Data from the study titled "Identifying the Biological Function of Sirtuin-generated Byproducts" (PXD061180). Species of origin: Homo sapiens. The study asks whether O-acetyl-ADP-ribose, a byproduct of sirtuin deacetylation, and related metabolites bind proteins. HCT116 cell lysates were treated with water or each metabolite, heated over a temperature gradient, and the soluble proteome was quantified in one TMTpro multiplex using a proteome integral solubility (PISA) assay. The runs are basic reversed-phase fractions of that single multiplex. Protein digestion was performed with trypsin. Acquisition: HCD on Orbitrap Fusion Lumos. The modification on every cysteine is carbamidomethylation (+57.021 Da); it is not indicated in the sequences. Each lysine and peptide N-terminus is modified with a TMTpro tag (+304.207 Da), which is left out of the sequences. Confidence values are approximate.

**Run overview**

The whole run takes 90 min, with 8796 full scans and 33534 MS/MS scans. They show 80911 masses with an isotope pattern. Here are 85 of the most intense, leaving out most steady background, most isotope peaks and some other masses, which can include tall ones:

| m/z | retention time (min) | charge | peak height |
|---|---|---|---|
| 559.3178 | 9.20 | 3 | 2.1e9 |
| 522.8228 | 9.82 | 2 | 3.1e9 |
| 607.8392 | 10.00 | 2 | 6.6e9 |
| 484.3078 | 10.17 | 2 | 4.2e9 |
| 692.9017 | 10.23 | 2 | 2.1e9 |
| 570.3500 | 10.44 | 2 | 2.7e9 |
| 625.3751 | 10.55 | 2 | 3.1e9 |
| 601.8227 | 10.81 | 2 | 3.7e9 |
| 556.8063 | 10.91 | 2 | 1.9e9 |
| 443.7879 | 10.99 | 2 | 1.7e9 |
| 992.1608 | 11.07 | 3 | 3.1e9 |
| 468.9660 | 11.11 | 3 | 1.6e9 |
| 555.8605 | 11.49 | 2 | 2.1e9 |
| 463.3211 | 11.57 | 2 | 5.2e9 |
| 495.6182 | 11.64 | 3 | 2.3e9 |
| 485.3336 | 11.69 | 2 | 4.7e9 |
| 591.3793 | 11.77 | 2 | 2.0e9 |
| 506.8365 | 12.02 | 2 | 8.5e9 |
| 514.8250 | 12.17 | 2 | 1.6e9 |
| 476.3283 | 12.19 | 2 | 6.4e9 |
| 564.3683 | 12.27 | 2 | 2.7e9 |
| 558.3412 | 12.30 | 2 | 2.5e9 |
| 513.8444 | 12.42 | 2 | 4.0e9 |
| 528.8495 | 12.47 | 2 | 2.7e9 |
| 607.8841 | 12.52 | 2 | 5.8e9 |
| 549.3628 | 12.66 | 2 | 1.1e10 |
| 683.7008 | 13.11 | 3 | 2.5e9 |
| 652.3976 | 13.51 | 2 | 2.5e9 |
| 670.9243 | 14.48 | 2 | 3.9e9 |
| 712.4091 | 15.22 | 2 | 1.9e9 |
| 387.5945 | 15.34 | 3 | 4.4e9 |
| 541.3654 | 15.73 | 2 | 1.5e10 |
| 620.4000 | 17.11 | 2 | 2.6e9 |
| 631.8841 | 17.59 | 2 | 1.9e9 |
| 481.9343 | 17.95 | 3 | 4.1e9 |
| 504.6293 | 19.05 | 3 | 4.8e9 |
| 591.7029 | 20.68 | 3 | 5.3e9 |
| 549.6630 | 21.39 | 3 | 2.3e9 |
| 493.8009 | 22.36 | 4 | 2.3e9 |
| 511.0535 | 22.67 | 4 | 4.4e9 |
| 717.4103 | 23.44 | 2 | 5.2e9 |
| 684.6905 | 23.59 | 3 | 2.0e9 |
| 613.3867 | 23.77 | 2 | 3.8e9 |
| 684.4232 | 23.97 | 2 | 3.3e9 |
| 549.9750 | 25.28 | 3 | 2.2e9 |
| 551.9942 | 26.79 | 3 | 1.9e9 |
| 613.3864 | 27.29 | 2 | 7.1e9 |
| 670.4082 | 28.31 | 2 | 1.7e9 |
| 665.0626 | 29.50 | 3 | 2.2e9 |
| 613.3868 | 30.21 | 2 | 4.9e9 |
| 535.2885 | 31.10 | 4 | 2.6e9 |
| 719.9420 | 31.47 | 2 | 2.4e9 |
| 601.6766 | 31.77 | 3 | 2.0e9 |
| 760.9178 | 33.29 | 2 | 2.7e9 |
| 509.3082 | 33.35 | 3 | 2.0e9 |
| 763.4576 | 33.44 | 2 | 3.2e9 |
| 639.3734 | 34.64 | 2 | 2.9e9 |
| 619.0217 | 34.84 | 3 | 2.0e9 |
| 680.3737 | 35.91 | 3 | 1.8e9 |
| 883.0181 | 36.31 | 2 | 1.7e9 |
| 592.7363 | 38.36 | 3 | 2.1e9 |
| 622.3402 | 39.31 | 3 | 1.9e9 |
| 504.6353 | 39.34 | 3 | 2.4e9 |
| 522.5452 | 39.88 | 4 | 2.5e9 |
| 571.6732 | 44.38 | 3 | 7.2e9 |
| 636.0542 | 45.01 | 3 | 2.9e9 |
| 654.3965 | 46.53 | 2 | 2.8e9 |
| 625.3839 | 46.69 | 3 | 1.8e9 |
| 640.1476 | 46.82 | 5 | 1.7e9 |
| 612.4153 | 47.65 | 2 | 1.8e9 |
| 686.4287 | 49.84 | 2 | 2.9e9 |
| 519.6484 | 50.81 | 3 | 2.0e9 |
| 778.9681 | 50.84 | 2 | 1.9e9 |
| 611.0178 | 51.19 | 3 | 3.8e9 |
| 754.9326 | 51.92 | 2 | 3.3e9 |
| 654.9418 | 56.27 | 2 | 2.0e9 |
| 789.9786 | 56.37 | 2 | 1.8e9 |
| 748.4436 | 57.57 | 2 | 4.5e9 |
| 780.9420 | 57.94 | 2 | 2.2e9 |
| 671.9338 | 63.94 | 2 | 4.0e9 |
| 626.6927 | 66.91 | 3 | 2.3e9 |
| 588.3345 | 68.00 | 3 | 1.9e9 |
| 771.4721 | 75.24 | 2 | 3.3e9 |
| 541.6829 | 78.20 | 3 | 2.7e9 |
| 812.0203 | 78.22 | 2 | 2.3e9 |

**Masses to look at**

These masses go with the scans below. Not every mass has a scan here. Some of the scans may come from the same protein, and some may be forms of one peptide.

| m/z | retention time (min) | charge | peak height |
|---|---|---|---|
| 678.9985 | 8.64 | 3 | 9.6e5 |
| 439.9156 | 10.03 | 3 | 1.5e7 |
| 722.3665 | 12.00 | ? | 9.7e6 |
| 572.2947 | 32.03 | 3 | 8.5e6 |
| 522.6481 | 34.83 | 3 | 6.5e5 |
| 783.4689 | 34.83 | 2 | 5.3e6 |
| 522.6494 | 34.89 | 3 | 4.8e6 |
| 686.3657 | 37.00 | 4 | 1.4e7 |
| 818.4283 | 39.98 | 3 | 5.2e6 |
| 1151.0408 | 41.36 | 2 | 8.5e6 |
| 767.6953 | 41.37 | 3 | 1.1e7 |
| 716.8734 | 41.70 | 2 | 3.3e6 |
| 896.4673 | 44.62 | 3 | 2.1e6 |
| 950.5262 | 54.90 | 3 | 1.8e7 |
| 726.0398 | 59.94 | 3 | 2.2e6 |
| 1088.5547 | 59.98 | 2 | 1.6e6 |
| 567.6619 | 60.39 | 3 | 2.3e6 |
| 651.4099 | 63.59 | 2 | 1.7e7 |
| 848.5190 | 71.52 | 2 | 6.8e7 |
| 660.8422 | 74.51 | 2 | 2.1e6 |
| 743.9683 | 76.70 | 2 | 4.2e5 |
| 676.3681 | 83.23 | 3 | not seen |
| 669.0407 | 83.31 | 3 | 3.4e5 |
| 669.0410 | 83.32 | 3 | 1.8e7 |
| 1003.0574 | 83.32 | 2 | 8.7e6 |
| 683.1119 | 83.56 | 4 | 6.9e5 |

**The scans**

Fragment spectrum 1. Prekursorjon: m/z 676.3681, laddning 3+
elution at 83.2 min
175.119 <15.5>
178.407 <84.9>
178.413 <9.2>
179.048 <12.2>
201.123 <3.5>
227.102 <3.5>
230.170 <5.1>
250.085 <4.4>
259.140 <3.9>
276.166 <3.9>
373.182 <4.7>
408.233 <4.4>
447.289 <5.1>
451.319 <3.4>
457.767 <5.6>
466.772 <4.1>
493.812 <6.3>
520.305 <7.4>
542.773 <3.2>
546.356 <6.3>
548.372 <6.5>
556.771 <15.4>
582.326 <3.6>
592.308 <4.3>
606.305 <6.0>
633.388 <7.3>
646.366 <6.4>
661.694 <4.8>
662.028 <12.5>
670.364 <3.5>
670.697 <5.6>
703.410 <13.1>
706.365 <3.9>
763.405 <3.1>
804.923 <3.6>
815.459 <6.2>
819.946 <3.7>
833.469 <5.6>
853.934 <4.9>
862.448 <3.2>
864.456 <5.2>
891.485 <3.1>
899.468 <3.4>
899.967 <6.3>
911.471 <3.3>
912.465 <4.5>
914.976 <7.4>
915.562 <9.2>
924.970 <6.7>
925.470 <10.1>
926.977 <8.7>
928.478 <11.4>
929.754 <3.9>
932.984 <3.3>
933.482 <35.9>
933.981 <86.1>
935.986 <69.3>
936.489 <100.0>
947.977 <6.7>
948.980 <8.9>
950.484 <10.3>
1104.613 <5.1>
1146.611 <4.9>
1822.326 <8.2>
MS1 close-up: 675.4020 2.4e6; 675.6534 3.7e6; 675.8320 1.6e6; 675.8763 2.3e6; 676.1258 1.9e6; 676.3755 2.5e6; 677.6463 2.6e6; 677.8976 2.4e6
Identified fragments: 175.12 -> y1, 259.14 -> y2-NH3, 276.17 -> y2, 373.18 -> y3-NH3, 520.31 -> b2, 582.33 -> y10++, 633.39 -> b3, 670.36 -> precursor-H2O+++, 670.70 -> precursor-NH3+++, 703.41 -> y6, 804.92 -> y14++, 864.46 -> b5, 915.56 -> y8, 1146.61 -> y10-NH3
Assignment: NTLCAPEVISLINTR with a sodium ion in place of a proton (+21.982 Da); the site is not settled (0.40) / none of these (0.60)
From: FAS-associated factor 2 (FAF2, Q96CS3), if the peptide is right

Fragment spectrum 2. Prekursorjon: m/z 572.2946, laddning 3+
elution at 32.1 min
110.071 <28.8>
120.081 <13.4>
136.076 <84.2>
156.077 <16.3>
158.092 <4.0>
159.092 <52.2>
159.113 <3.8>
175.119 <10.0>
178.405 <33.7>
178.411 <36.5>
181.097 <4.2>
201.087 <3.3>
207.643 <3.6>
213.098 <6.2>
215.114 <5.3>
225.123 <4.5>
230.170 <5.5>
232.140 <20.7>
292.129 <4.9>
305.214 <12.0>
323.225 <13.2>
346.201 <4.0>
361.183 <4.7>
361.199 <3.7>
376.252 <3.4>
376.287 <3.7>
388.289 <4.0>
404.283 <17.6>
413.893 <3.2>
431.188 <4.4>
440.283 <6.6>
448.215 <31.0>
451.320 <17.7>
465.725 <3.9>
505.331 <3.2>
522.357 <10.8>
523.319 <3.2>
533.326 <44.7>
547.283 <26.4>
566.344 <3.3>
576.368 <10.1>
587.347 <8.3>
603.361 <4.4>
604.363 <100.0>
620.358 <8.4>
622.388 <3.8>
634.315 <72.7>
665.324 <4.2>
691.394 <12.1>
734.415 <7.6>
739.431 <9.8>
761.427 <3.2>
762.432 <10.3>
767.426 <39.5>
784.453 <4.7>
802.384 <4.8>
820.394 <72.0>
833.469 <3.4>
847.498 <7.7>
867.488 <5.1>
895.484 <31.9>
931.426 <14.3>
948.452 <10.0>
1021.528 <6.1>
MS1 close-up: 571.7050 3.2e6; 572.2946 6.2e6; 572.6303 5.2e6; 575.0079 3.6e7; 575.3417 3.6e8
Identified fragments: 136.08 -> immonium Y, 158.09 -> y1-NH3, 159.09 -> immonium W, 175.12 -> y1, 181.10 -> y3++, 201.09 -> internal EA, 215.11 -> y2-NH3, 232.14 -> y2, 292.13 -> internal YQ, 305.21 -> cleaved tag, 361.18 -> y3, 376.29 -> a1, 404.28 -> b1, 431.19 -> y4-NH3, 448.22 -> y4, 465.73 -> y8-H2O++, 505.33 -> a2, 533.33 -> b2, 547.28 -> y5, 576.37 -> a3, 604.36 -> b3, 634.32 -> y6, 739.43 -> a4, 767.43 -> b4, 802.38 -> y7-H2O, 820.39 -> y7, 867.49 -> a5, 895.48 -> b5, 931.43 -> y8-NH3, 948.45 -> y8
Assignment: VEAYQWSVSEGR (0.99)
From: Phospholipase A-2-activating protein (PLAA, Q9Y263)

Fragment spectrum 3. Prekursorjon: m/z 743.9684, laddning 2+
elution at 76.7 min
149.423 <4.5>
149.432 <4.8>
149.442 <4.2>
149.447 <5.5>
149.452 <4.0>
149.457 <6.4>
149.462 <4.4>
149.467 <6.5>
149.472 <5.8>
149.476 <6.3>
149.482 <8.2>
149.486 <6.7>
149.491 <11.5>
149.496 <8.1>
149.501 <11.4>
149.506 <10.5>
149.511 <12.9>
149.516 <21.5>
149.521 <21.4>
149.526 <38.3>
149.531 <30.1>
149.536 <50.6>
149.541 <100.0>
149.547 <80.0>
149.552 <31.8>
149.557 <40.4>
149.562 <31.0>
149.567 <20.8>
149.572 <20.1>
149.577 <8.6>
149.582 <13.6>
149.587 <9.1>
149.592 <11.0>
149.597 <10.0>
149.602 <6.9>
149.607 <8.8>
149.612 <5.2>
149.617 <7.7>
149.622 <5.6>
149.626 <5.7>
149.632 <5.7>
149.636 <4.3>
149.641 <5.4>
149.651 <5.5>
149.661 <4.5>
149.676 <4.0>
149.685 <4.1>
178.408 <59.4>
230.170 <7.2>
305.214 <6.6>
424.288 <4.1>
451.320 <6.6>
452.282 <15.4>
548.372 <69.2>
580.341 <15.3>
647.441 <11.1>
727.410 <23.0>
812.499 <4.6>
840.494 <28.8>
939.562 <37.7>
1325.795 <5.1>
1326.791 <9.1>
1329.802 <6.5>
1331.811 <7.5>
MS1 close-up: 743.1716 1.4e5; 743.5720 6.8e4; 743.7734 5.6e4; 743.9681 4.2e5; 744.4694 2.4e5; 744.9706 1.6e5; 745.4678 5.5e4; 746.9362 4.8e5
Identified fragments: 305.21 -> cleaved tag, 424.29 -> a1, 451.32 -> y1, 452.28 -> b1, 548.37 -> y2, 580.34 -> b2, 647.44 -> y3, 727.41 -> b3, 812.50 -> a4, 840.49 -> b4, 939.56 -> b5
Assignment: FQFIVPK (0.99)
From: Protein ABHD18 (ABHD18, Q0P651)

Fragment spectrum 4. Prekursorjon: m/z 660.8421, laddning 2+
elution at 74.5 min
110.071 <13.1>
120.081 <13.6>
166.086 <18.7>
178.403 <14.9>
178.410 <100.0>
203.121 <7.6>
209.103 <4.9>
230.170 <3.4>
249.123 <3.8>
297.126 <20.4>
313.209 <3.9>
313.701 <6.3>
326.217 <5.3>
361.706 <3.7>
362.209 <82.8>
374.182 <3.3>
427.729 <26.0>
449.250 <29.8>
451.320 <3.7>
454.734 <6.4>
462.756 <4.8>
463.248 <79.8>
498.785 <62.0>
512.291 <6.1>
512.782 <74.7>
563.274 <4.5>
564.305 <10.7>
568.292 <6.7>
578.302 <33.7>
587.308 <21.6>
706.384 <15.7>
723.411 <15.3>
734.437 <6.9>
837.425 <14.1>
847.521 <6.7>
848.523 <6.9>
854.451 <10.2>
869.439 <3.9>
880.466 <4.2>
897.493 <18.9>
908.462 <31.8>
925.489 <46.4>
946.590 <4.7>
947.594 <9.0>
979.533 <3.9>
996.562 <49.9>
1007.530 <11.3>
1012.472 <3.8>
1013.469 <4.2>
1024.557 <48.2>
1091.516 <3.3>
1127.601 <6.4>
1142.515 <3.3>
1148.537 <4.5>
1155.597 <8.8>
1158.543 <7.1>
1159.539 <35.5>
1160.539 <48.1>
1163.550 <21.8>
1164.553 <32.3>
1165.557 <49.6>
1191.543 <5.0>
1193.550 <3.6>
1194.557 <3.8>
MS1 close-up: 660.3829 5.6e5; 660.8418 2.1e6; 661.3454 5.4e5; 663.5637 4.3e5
Identified fragments: 120.08 -> immonium F, 166.09 -> y1, 297.13 -> y2, 427.73 -> b4++, 454.73 -> b5-NH3++, 463.25 -> b5++, 512.78 -> b6++, 578.30 -> b7++, 706.38 -> b3-NH3, 723.41 -> b3, 837.43 -> b4-NH3, 854.45 -> b4, 897.49 -> a5, 908.46 -> b5-NH3, 925.49 -> b5, 996.56 -> a6, 1007.53 -> b6-NH3, 1024.56 -> b6, 1127.60 -> a7, 1155.60 -> b7
Assignment: RFDMAVMF (0.95)
From: RNA polymerase II-associated protein 3 (RPAP3, Q9H6T3)

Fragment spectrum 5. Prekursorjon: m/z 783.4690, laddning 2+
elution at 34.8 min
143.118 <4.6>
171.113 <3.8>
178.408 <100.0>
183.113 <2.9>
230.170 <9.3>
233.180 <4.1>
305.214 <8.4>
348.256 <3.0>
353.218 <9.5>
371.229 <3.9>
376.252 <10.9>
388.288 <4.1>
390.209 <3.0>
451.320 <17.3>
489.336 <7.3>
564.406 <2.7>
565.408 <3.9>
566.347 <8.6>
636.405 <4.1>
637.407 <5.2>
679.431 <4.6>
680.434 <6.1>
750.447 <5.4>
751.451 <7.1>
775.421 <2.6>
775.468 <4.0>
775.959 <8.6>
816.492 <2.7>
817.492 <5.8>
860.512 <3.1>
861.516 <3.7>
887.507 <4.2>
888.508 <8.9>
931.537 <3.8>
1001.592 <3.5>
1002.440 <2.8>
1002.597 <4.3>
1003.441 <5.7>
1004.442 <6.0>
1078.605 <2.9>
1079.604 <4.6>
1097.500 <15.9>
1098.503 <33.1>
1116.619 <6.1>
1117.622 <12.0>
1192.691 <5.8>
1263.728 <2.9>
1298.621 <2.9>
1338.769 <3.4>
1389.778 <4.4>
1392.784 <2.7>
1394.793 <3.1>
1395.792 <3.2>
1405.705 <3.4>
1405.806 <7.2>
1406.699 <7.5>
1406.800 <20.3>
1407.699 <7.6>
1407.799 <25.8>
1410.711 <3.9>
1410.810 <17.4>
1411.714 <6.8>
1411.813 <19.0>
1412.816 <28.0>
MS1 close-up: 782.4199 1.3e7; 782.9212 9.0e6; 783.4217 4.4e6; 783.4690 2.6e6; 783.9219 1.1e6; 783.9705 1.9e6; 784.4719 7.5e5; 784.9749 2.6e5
Identified fragments: 305.21 -> cleaved tag, 348.26 -> a1, 376.25 -> b1, 451.32 -> y1, 489.34 -> b2, 566.35 -> y2, 636.41 -> b3, 679.43 -> y3, 750.45 -> b4, 816.49 -> y4, 887.51 -> b5
Assignment: ALFNHIDK (0.90)
From: RNA polymerase II-associated protein 3 (RPAP3, Q9H6T3)

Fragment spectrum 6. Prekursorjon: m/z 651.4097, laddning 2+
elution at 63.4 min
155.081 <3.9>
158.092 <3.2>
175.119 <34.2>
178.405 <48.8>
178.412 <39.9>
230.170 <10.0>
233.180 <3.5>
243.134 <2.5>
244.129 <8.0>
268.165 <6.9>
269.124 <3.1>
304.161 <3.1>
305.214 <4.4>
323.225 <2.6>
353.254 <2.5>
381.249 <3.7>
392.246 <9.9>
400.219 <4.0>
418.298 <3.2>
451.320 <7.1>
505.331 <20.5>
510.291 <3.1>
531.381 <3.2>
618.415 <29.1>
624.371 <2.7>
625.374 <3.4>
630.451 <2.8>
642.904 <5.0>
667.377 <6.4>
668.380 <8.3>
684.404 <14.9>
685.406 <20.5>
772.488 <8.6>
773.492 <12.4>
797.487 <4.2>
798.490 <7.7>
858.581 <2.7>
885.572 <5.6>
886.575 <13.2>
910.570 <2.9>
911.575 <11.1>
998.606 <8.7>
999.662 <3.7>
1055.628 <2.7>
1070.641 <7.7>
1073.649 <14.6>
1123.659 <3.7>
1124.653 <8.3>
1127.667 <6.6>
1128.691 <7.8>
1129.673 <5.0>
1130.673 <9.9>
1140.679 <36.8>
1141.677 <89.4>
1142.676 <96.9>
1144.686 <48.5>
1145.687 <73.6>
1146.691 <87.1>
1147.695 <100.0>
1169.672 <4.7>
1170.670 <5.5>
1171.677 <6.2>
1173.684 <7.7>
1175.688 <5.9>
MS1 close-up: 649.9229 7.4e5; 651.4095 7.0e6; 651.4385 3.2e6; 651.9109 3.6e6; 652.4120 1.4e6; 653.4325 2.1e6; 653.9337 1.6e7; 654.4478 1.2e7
Identified fragments: 158.09 -> y1-NH3, 175.12 -> y1, 304.16 -> y2, 305.21 -> cleaved tag, 392.25 -> b1, 400.22 -> y3-NH3, 505.33 -> b2, 618.42 -> b3, 667.38 -> y6-NH3, 684.40 -> y6, 772.49 -> b5, 797.49 -> y7, 885.57 -> b6, 910.57 -> y8
Assignment: SIIPGILER (0.90)
From: Clustered mitochondria protein homolog (CLUH, O75153)

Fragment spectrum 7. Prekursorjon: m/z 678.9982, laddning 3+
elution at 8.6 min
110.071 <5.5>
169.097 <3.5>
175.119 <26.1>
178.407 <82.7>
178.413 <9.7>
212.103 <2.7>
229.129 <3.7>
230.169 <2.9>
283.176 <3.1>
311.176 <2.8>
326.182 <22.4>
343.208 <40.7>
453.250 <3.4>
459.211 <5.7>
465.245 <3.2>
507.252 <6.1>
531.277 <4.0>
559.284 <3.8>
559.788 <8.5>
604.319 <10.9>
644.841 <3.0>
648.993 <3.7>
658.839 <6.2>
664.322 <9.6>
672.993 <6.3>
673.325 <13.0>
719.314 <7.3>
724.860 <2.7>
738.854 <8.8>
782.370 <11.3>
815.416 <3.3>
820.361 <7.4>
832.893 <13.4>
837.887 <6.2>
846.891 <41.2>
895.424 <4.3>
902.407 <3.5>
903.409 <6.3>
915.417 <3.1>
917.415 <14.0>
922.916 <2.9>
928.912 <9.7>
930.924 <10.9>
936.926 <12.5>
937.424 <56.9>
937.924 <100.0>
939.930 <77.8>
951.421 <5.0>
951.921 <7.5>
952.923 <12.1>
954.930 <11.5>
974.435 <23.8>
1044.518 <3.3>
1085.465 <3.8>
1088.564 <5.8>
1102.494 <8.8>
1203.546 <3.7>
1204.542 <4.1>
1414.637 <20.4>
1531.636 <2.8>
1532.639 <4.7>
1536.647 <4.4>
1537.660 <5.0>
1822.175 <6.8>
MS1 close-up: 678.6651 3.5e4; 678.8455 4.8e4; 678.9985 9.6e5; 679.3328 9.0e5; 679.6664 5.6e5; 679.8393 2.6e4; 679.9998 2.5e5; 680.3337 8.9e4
Identified fragments: 169.10 -> internal PA, 175.12 -> y1, 212.10 -> internal PN, 229.13 -> y2-NH3, 311.18 -> b2++, 326.18 -> y3-NH3, 343.21 -> y3, 459.21 -> y8++, 465.25 -> b1, 531.28 -> b6++, 559.28 -> y5, 559.79 -> b7++, 604.32 -> b2-NH3, 658.84 -> b9++, 672.99 -> precursor-H2O+++, 673.33 -> precursor-NH3+++, 719.31 -> y6, 738.85 -> b10++, 782.37 -> b11++, 815.42 -> b4-NH3, 820.36 -> y7, 837.89 -> b12-H2O++, 846.89 -> b12++, 895.42 -> b13++, 917.42 -> y8, 974.44 -> y9, 1044.52 -> b6-NH3, 1085.47 -> y10-NH3, 1102.49 -> y10, 1203.55 -> y11, 1204.54 -> y11 13C, 1414.64 -> y13
Assignment: CRPNTQGPTCSEPAR (0.99)
From: Laminin subunit alpha-5 (LAMA5, O15230)

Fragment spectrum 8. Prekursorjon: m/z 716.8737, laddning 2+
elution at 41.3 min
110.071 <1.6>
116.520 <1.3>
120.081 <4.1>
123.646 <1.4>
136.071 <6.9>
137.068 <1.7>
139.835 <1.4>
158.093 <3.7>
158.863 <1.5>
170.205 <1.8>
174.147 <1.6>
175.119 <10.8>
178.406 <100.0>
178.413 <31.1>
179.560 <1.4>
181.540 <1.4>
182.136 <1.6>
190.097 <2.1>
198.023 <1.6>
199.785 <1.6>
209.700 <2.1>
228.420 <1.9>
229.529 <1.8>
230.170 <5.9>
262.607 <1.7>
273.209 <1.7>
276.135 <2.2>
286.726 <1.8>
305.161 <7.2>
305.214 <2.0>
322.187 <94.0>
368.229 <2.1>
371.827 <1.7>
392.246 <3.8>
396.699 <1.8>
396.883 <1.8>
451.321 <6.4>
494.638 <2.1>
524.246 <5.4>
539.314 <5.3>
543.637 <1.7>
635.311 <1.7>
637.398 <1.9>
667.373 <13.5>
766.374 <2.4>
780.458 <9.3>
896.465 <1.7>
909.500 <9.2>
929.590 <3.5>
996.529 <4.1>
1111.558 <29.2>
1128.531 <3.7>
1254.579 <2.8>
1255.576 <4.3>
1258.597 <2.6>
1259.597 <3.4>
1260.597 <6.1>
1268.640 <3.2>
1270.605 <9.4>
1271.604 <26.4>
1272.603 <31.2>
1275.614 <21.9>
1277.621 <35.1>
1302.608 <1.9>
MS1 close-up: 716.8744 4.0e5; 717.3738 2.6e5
Identified fragments: 120.08 -> immonium F, 158.09 -> y1-NH3, 175.12 -> y1, 305.16 -> y2-NH3, 305.21 -> cleaved tag, 322.19 -> y2, 392.25 -> b1, 524.25 -> y4, 539.31 -> b2, 667.37 -> b3, 766.37 -> y6, 780.46 -> b4, 909.50 -> b5, 996.53 -> b6, 1111.56 -> b7
Assignment: SFQLESDFR (0.99)
From: RNA polymerase II-associated protein 3 (RPAP3, Q9H6T3)

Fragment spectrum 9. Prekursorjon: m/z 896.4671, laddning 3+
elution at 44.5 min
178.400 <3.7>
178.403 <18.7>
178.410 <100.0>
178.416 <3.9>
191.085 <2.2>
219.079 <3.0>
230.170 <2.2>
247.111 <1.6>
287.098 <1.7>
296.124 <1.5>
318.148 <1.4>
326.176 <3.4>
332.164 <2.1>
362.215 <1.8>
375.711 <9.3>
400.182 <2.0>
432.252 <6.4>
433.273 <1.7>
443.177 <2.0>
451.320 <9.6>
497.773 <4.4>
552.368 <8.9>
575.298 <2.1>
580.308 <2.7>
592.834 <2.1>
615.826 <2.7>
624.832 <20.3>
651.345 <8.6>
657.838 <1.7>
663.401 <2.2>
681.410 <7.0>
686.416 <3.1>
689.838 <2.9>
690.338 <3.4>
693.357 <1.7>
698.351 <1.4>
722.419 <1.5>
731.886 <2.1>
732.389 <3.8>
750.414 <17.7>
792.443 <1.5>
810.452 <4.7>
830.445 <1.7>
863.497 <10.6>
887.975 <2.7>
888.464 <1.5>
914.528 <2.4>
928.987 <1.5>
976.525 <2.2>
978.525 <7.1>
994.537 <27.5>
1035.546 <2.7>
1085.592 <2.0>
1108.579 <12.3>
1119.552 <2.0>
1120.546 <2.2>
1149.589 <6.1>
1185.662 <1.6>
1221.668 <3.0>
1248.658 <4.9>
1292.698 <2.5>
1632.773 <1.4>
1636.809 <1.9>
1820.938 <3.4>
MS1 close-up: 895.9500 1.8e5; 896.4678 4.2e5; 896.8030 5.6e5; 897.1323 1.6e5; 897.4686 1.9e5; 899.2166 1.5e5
Identified fragments: 287.10 -> internal DGN, 318.15 -> internal M[+15.9949]AV, 332.16 -> internal M[+15.9949]AI, 400.18 -> internal IDGN, 433.27 -> b2, 443.18 -> internal PSEE, 451.32 -> y1, 497.77 -> y6++, 552.37 -> y2, 580.31 -> b3, 651.35 -> b4, 663.40 -> y3-H2O, 681.41 -> y3, 686.42 -> b5-CH4SO, 722.42 -> a5, 750.41 -> b5, 792.44 -> y4-H2O, 810.45 -> y4, 863.50 -> b6, 914.53 -> b7-CH4SO, 976.53 -> y6-H2O, 978.53 -> b7, 994.54 -> y6, 1035.55 -> b8, 1085.59 -> b9-CH4SO, 1108.58 -> y7, 1119.55 -> y18-NH3++, 1149.59 -> b9, 1221.67 -> y8, 1248.66 -> b10, 1292.70 -> y9
Assignment: GAM[+15.9949]AVIDGNVM[+15.9949]AINPSEETK (0.99)
From: Clustered mitochondria protein homolog (CLUH, O75153)

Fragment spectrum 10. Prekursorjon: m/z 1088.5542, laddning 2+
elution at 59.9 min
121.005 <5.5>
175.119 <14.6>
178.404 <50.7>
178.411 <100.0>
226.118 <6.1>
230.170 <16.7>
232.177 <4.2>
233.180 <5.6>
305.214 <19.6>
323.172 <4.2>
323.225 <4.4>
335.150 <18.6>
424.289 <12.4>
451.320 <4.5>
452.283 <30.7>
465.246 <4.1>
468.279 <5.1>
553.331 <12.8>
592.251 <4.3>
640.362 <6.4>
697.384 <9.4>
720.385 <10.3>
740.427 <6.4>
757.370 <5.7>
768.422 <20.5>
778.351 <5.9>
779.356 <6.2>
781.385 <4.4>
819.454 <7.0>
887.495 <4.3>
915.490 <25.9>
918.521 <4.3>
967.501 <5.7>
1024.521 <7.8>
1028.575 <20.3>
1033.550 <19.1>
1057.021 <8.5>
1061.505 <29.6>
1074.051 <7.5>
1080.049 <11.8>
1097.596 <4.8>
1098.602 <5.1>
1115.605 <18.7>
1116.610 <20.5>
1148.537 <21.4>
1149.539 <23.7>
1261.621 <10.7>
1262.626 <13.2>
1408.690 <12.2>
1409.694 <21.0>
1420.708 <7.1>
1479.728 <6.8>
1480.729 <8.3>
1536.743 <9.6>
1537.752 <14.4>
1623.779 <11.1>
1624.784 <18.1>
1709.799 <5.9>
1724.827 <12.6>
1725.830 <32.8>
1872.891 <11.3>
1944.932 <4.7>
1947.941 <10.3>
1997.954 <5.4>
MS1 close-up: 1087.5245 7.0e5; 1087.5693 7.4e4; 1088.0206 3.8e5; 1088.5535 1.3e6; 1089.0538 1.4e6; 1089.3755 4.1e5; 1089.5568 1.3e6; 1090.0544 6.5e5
Identified fragments: 175.12 -> y1, 305.21 -> cleaved tag, 335.15 -> y2, 424.29 -> a1, 452.28 -> b1, 553.33 -> b2, 592.25 -> y4, 640.36 -> b3, 697.38 -> b4, 740.43 -> a5, 768.42 -> b5, 778.35 -> y6, 887.50 -> a6, 915.49 -> b6, 1028.58 -> b7, 1061.51 -> y9, 1080.05 -> precursor-NH3++, 1097.60 -> b8-H2O, 1098.60 -> b8-H2O 13C, 1115.61 -> b8, 1116.61 -> b8 13C, 1148.54 -> y10, 1149.54 -> y10 13C, 1261.62 -> y11, 1262.63 -> y11 13C, 1408.69 -> y12, 1479.73 -> y13, 1480.73 -> y13 13C, 1536.74 -> y14, 1537.75 -> y14 13C, 1623.78 -> y15, 1624.78 -> y15 13C, 1724.83 -> y16
Assignment: FTSGAFLSPSVSVQECR (0.99)
From: Nuclear pore complex protein Nup98-Nup96 (NUP98, P52948)

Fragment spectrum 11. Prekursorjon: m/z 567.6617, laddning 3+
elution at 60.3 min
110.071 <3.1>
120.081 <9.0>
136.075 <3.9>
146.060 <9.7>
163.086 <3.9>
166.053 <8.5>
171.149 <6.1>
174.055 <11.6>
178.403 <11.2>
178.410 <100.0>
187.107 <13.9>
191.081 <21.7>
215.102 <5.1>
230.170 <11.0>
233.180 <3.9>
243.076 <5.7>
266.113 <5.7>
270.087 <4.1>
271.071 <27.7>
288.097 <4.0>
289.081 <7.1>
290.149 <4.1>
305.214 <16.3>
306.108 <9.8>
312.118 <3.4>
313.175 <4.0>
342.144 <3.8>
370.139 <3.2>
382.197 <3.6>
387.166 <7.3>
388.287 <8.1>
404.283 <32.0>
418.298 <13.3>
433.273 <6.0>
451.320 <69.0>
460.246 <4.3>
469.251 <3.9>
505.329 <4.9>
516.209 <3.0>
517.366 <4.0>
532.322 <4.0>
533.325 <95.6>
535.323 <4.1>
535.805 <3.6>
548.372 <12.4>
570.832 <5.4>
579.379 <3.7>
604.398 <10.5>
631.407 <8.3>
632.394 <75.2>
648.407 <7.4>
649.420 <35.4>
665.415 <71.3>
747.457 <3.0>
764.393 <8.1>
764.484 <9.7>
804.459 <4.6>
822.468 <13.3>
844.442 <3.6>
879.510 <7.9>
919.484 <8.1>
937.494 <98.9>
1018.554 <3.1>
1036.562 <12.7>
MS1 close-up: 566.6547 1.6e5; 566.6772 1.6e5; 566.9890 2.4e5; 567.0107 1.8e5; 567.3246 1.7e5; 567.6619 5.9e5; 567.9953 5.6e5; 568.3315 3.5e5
Identified fragments: 187.11 -> internal DV-CO, 215.10 -> internal DV, 290.15 -> internal VW[+3.9949], 305.21 -> cleaved tag, 306.11 -> internal W[+3.9949]D, 404.28 -> b1, 451.32 -> y1, 505.33 -> a2, 533.33 -> b2, 604.40 -> a3, 632.39 -> b3, 665.42 -> y3, 747.46 -> y4-NH3, 764.48 -> y4, 804.46 -> b4-H2O, 822.47 -> b4, 879.51 -> y5, 919.48 -> b5-H2O, 937.49 -> b5, 1018.55 -> b6-H2O, 1036.56 -> b6
Assignment: VEVW[+3.9949]DVVDK (0.90)
From: Rab-like protein 6 (RABL6, Q3YEC7)

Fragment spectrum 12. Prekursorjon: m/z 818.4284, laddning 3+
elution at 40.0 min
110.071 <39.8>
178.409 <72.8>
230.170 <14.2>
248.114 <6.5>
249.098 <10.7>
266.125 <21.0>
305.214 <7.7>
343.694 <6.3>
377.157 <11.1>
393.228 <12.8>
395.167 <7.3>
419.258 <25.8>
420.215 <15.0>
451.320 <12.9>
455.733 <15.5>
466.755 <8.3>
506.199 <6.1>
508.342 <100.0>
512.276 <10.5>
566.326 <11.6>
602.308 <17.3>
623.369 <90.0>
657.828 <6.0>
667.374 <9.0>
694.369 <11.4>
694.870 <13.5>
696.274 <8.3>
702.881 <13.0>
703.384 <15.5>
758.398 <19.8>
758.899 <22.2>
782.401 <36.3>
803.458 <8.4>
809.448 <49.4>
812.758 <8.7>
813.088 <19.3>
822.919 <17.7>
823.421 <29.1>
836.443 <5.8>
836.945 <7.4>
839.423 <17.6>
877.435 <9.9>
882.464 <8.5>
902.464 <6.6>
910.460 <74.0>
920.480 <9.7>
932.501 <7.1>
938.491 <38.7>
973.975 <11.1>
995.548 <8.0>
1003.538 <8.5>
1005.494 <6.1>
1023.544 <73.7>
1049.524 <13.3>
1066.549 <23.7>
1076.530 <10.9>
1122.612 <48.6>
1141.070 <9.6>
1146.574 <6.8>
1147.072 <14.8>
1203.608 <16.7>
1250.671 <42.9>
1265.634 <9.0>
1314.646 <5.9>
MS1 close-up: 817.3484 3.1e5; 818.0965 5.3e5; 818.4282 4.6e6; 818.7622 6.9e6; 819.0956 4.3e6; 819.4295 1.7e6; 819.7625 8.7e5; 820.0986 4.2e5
Identified fragments: 110.07 -> immonium H, 266.13 -> internal QH, 305.21 -> cleaved tag, 377.16 -> internal HQE-H2O, 395.17 -> internal HQE, 419.26 -> b1, 451.32 -> y1, 508.34 -> y2, 566.33 -> b2, 602.31 -> y7++, 623.37 -> y3, 657.83 -> y8-NH3++, 667.37 -> b3, 694.37 -> b10++, 694.87 -> b10++ 13C, 758.40 -> b11++, 758.90 -> b11++ 13C, 782.40 -> b4, 809.45 -> y4, 812.76 -> precursor-NH3+++, 813.09 -> precursor-NH3+++ 13C, 822.92 -> b12++, 823.42 -> b12++ 13C, 836.44 -> y12++, 836.95 -> y12++ 13C, 839.42 -> b5, 882.46 -> a6, 910.46 -> b6, 920.48 -> y5-H2O, 938.49 -> y5, 995.55 -> a7, 1023.54 -> b7, 1049.52 -> y6-NH3, 1066.55 -> y6, 1122.61 -> b8, 1203.61 -> y7, 1250.67 -> b9, 1314.65 -> y8-NH3
Assignment: NFTDGALVQHQEWDGK (0.99)
From: Fatty acid-binding protein 5 (FABP5, Q01469) (or a close relative)

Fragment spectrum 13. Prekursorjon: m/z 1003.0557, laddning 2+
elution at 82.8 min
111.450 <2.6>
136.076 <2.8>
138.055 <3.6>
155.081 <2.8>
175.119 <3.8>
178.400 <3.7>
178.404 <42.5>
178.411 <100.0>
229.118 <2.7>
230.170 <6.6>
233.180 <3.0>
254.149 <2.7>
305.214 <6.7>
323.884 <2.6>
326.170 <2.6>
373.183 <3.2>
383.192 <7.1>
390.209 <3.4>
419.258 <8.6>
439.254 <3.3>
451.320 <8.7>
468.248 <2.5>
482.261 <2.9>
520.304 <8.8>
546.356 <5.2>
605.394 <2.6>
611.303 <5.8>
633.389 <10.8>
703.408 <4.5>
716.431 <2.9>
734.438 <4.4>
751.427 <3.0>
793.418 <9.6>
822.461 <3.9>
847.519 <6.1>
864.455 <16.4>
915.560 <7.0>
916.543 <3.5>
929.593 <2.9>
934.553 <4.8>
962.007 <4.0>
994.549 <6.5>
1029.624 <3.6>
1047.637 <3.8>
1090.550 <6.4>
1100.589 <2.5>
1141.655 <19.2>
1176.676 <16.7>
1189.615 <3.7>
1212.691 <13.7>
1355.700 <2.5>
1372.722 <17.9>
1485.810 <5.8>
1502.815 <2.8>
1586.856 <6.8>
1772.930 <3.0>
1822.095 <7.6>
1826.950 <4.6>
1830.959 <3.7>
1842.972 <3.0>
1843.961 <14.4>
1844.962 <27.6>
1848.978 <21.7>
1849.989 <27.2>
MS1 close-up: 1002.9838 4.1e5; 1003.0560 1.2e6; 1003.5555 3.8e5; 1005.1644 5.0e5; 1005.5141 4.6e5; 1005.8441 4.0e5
Identified fragments: 175.12 -> y1, 305.21 -> cleaved tag, 326.17 -> internal PEV, 373.18 -> y3-NH3, 390.21 -> y3, 419.26 -> b1, 439.25 -> internal PEVI, 520.30 -> b2, 605.39 -> a3, 633.39 -> b3, 703.41 -> y6, 793.42 -> b4, 864.46 -> b5, 915.56 -> y8, 994.55 -> precursor-NH3++, 1090.55 -> b7, 1141.66 -> y10, 1189.62 -> b8, 1212.69 -> y11, 1355.70 -> y12-NH3, 1372.72 -> y12, 1485.81 -> y13, 1502.82 -> b11, 1586.86 -> y14
Assignment: NTLCAPEVISLINTR (0.99)
From: FAS-associated factor 2 (FAF2, Q96CS3)

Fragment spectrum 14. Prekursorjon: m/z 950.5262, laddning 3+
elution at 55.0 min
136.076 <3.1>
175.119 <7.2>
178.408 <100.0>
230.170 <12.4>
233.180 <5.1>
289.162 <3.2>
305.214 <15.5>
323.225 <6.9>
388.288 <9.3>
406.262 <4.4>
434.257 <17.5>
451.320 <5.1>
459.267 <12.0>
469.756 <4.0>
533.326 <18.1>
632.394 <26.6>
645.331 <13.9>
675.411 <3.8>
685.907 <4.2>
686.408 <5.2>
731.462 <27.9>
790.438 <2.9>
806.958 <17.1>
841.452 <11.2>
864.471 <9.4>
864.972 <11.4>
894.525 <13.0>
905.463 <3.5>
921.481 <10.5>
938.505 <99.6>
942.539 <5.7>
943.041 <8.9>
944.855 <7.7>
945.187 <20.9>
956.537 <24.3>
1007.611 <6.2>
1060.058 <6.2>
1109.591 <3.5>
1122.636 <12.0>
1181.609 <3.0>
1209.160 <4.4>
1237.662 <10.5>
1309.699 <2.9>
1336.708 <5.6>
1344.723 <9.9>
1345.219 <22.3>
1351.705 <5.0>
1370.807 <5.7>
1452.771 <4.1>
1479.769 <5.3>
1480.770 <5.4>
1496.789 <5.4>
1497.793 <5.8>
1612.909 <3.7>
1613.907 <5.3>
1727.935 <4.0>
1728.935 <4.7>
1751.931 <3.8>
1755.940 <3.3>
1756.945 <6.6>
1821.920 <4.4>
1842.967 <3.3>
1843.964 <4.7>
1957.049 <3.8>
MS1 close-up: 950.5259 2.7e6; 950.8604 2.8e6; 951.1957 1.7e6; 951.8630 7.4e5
Identified fragments: 136.08 -> immonium Y, 175.12 -> y1, 289.16 -> y2, 305.21 -> cleaved tag, 406.26 -> a1, 434.26 -> b1, 459.27 -> y4, 469.76 -> y9++, 533.33 -> b2, 632.39 -> b3, 645.33 -> y6, 675.41 -> internal NQK, 685.91 -> y10++, 686.41 -> y10++ 13C, 731.46 -> b4, 790.44 -> internal DNQK, 806.96 -> y12++, 841.45 -> y8, 864.47 -> y13++, 864.97 -> y13++ 13C, 894.53 -> b5, 921.48 -> y9-NH3, 938.51 -> y9, 944.86 -> precursor-NH3+++, 945.19 -> precursor-NH3+++ 13C, 956.54 -> b11++, 1007.61 -> b6, 1060.06 -> y16++, 1109.59 -> y17++, 1122.64 -> b7, 1237.66 -> b8, 1351.71 -> b9, 1370.81 -> y10, 1479.77 -> b10, 1480.77 -> b10 13C, 1612.91 -> y12, 1613.91 -> y12 13C, 1727.94 -> y13, 1728.94 -> y13 13C, 1842.97 -> y14, 1843.96 -> y14 13C
Assignment: EVVVYLDDNQKPPVGEGLNR (0.99)
From: Nuclear pore complex protein Nup98-Nup96 (NUP98, P52948)

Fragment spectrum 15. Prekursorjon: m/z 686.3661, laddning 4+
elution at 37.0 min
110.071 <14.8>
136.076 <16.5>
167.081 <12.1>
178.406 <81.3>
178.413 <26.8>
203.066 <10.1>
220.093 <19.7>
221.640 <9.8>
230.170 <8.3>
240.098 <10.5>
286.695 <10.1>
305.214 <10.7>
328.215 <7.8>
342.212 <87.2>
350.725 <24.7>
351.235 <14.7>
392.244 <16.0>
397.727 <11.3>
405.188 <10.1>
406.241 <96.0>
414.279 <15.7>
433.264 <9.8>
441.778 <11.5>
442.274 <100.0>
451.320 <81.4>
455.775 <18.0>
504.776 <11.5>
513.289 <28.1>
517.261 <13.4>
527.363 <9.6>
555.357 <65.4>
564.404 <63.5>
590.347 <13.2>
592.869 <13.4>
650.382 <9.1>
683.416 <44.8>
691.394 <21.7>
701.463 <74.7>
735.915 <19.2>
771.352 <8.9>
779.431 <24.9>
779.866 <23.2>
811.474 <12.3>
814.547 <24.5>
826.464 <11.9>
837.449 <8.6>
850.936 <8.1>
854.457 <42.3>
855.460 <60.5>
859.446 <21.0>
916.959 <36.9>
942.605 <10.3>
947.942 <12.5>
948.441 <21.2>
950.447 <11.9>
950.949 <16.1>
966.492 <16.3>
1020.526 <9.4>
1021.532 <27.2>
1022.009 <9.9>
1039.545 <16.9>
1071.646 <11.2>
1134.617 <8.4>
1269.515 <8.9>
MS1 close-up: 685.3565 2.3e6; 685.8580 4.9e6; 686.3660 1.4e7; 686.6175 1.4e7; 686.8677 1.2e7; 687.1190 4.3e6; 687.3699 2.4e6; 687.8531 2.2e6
Identified fragments: 110.07 -> immonium H, 221.64 -> b1++, 305.21 -> cleaved tag, 342.21 -> b3++, 351.24 -> y3++, 397.73 -> b4-NH3++, 406.24 -> b4++, 414.28 -> a1, 442.27 -> b1, 451.32 -> y1, 455.78 -> b5++, 504.78 -> b6-NH3++, 513.29 -> b6++, 527.36 -> a2, 555.36 -> b2, 564.40 -> y2, 592.87 -> y7++, 650.38 -> y8++, 683.42 -> b3, 701.46 -> y3, 735.92 -> y10++, 771.35 -> b11-NH3++, 779.43 -> y11++, 779.87 -> b11++, 811.47 -> b4, 814.55 -> y4, 850.94 -> y12-NH3++, 859.45 -> y12++, 916.96 -> y13++, 942.61 -> y5, 966.49 -> y14++, 1022.01 -> y15-NH3++, 1071.65 -> y6
Assignment: HIQQVDCSGNDLEQLHIK (0.99)
From: Nuclear pore complex protein Nup98-Nup96 (NUP98, P52948)

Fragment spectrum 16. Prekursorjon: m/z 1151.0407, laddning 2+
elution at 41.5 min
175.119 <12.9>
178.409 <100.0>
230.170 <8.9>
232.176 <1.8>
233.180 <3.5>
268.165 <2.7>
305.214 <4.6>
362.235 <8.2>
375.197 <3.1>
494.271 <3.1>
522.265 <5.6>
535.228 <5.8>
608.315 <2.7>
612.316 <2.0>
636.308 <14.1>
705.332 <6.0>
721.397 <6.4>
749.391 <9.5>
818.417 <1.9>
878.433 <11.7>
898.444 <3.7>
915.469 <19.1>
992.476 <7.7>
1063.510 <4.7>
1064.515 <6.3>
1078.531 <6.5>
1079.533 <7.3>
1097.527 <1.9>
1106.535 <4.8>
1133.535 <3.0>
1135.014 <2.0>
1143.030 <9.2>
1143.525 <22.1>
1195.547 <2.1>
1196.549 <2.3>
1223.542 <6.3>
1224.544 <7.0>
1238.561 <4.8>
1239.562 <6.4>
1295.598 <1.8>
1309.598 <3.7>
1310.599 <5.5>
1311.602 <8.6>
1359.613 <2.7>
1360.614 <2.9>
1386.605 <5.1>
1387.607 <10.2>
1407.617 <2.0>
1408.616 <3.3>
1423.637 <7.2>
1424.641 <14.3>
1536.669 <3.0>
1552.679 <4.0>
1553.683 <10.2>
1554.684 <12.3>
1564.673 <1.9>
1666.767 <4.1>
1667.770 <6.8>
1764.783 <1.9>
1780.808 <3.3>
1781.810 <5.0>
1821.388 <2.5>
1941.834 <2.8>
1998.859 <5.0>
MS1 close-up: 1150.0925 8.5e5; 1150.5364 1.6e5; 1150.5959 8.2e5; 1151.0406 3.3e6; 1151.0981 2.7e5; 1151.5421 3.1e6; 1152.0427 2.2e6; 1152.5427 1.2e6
Identified fragments: 175.12 -> y1, 268.17 -> internal PLG, 305.21 -> cleaved tag, 362.24 -> b1, 375.20 -> y3, 494.27 -> a2, 522.27 -> b2, 535.23 -> y4, 608.32 -> a3, 612.32 -> internal PLGICA, 636.31 -> b3, 705.33 -> y6, 721.40 -> a4, 749.39 -> b4, 818.42 -> y7, 878.43 -> b5, 898.44 -> y8-NH3, 915.47 -> y8, 992.48 -> b6, 1063.51 -> b7, 1078.53 -> y9, 1079.53 -> y9 13C, 1195.55 -> a8, 1196.55 -> a8 13C, 1223.54 -> b8, 1224.54 -> b8 13C, 1238.56 -> y10, 1239.56 -> y10 13C, 1309.60 -> y11, 1310.60 -> y11 13C, 1311.60 -> y11 13C2, 1386.61 -> b9, 1423.64 -> y12, 1552.68 -> y13
Assignment: GCNIENACYPLGICAER (0.99)
From: Cytidine deaminase (CDA, P32320)

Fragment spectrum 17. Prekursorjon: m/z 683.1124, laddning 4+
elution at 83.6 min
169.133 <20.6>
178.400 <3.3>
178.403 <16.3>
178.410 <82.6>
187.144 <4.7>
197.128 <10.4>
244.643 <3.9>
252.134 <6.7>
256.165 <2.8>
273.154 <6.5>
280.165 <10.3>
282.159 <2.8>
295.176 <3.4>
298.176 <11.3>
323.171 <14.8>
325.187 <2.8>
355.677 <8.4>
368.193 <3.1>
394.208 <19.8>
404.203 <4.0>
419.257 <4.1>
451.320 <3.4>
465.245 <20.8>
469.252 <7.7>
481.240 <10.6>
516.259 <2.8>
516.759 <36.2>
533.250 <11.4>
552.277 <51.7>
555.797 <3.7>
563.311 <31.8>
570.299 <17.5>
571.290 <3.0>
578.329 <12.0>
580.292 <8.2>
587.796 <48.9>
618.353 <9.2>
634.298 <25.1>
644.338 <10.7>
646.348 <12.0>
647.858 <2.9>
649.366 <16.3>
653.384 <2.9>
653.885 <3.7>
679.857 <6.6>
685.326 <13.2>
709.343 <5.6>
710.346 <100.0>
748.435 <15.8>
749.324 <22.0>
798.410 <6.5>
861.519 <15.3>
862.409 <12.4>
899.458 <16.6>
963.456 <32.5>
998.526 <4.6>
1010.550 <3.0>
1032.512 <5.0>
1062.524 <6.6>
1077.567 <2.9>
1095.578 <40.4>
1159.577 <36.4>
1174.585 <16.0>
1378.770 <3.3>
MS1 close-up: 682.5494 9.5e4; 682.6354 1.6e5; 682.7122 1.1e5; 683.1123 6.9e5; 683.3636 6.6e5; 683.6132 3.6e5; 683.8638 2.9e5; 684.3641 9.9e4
Identified fragments: 252.13 -> internal PPG, 256.17 -> internal AAI, 280.17 -> internal PVT-H2O, 298.18 -> internal PVT, 323.17 -> internal PPGA, 368.19 -> internal PGAAA, 394.21 -> internal PPGAA, 419.26 -> b1, 465.25 -> internal PPGAAA, 469.25 -> y4-CH4SO, 533.25 -> y4, 563.31 -> b3, 570.30 -> y5-CH4SO, 571.29 -> y10-H2O++, 580.29 -> y10++, 634.30 -> y5, 646.35 -> b4-CH4SO, 685.33 -> y6-CH4SO, 710.35 -> b4, 749.32 -> y6, 798.41 -> y7-CH4SO, 862.41 -> y7, 899.46 -> y8-CH4SO, 963.46 -> y8, 998.53 -> y9-CH4SO, 1010.55 -> y20++, 1032.51 -> b8, 1062.52 -> y9, 1095.58 -> y10-CH4SO, 1159.58 -> y10, 1174.59 -> b10, 1378.77 -> y13-CH4SO
Assignment: NSGM[+15.9949]PPGAAAIAVLPVTLDTPM[+15.9949]NR (0.99)
From: Dihydropteridine reductase (QDPR, P09417)

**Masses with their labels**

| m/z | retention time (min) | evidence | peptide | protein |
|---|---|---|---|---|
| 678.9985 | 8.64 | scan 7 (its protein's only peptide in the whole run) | CRPNTQGPTCSEPAR | LAMA5 (rests on one peptide) |
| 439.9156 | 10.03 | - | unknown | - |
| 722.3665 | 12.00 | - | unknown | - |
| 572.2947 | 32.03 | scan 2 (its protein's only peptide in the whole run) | VEAYQWSVSEGR | PLAA (rests on one peptide) |
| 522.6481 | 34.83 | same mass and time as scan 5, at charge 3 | ALFNHIDK | RPAP3 |
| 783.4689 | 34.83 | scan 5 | ALFNHIDK | RPAP3 |
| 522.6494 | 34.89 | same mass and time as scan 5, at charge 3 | ALFNHIDK | RPAP3 |
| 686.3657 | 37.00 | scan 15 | HIQQVDCSGNDLEQLHIK | NUP98 |
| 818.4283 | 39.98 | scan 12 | NFTDGALVQHQEWDGK | FABP5 (or a close relative) |
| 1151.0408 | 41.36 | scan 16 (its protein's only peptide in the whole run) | GCNIENACYPLGICAER | CDA (rests on one peptide) |
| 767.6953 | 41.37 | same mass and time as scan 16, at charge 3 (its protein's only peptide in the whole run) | GCNIENACYPLGICAER | CDA (rests on one peptide) |
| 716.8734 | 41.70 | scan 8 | SFQLESDFR | RPAP3 |
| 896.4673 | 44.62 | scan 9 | GAM[+15.9949]AVIDGNVM[+15.9949]AINPSEETK | CLUH |
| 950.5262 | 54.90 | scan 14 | EVVVYLDDNQKPPVGEGLNR | NUP98 |
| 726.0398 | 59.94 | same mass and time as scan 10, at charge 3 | FTSGAFLSPSVSVQECR | NUP98 |
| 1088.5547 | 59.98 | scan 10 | FTSGAFLSPSVSVQECR | NUP98 |
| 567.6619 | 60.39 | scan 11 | VEVW[+3.9949]DVVDK | RABL6 |
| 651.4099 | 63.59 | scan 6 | SIIPGILER | CLUH |
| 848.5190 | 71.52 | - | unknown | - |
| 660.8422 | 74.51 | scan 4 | RFDMAVMF | RPAP3 |
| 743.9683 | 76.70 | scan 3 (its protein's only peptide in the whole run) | FQFIVPK | ABHD18 (rests on one peptide) |
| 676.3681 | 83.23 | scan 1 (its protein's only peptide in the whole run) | NTLCAPEVISLINTR with a sodium ion in place of a proton (+21.982 Da); the site is not settled (only a guess) | FAF2, if the peptide is right (rests on one peptide) |
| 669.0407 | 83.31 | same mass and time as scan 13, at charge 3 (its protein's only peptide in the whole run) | NTLCAPEVISLINTR | FAF2 (rests on one peptide) |
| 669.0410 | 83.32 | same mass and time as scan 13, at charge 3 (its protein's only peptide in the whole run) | NTLCAPEVISLINTR | FAF2 (rests on one peptide) |
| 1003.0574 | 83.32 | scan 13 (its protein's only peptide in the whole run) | NTLCAPEVISLINTR | FAF2 (rests on one peptide) |
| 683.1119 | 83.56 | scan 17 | NSGM[+15.9949]PPGAAAIAVLPVTLDTPM[+15.9949]NR | QDPR |

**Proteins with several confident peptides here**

- Scans 4, 5 and 8: 3 peptides of RNA polymerase II-associated protein 3 (RPAP3, Q9H6T3). These scans cover residues 549-557, 623-630 and 641-648 of its 665 residues.
- Scans 6 and 9: 2 peptides of Clustered mitochondria protein homolog (CLUH, O75153). These scans cover residues 396-415 and 486-494 of its 1309 residues.
- Scans 10, 14 and 15: 3 peptides of Nuclear pore complex protein Nup98-Nup96 (NUP98, P52948). These scans cover residues 798-817, 1053-1069 and 1705-1722 of its 1817 residues.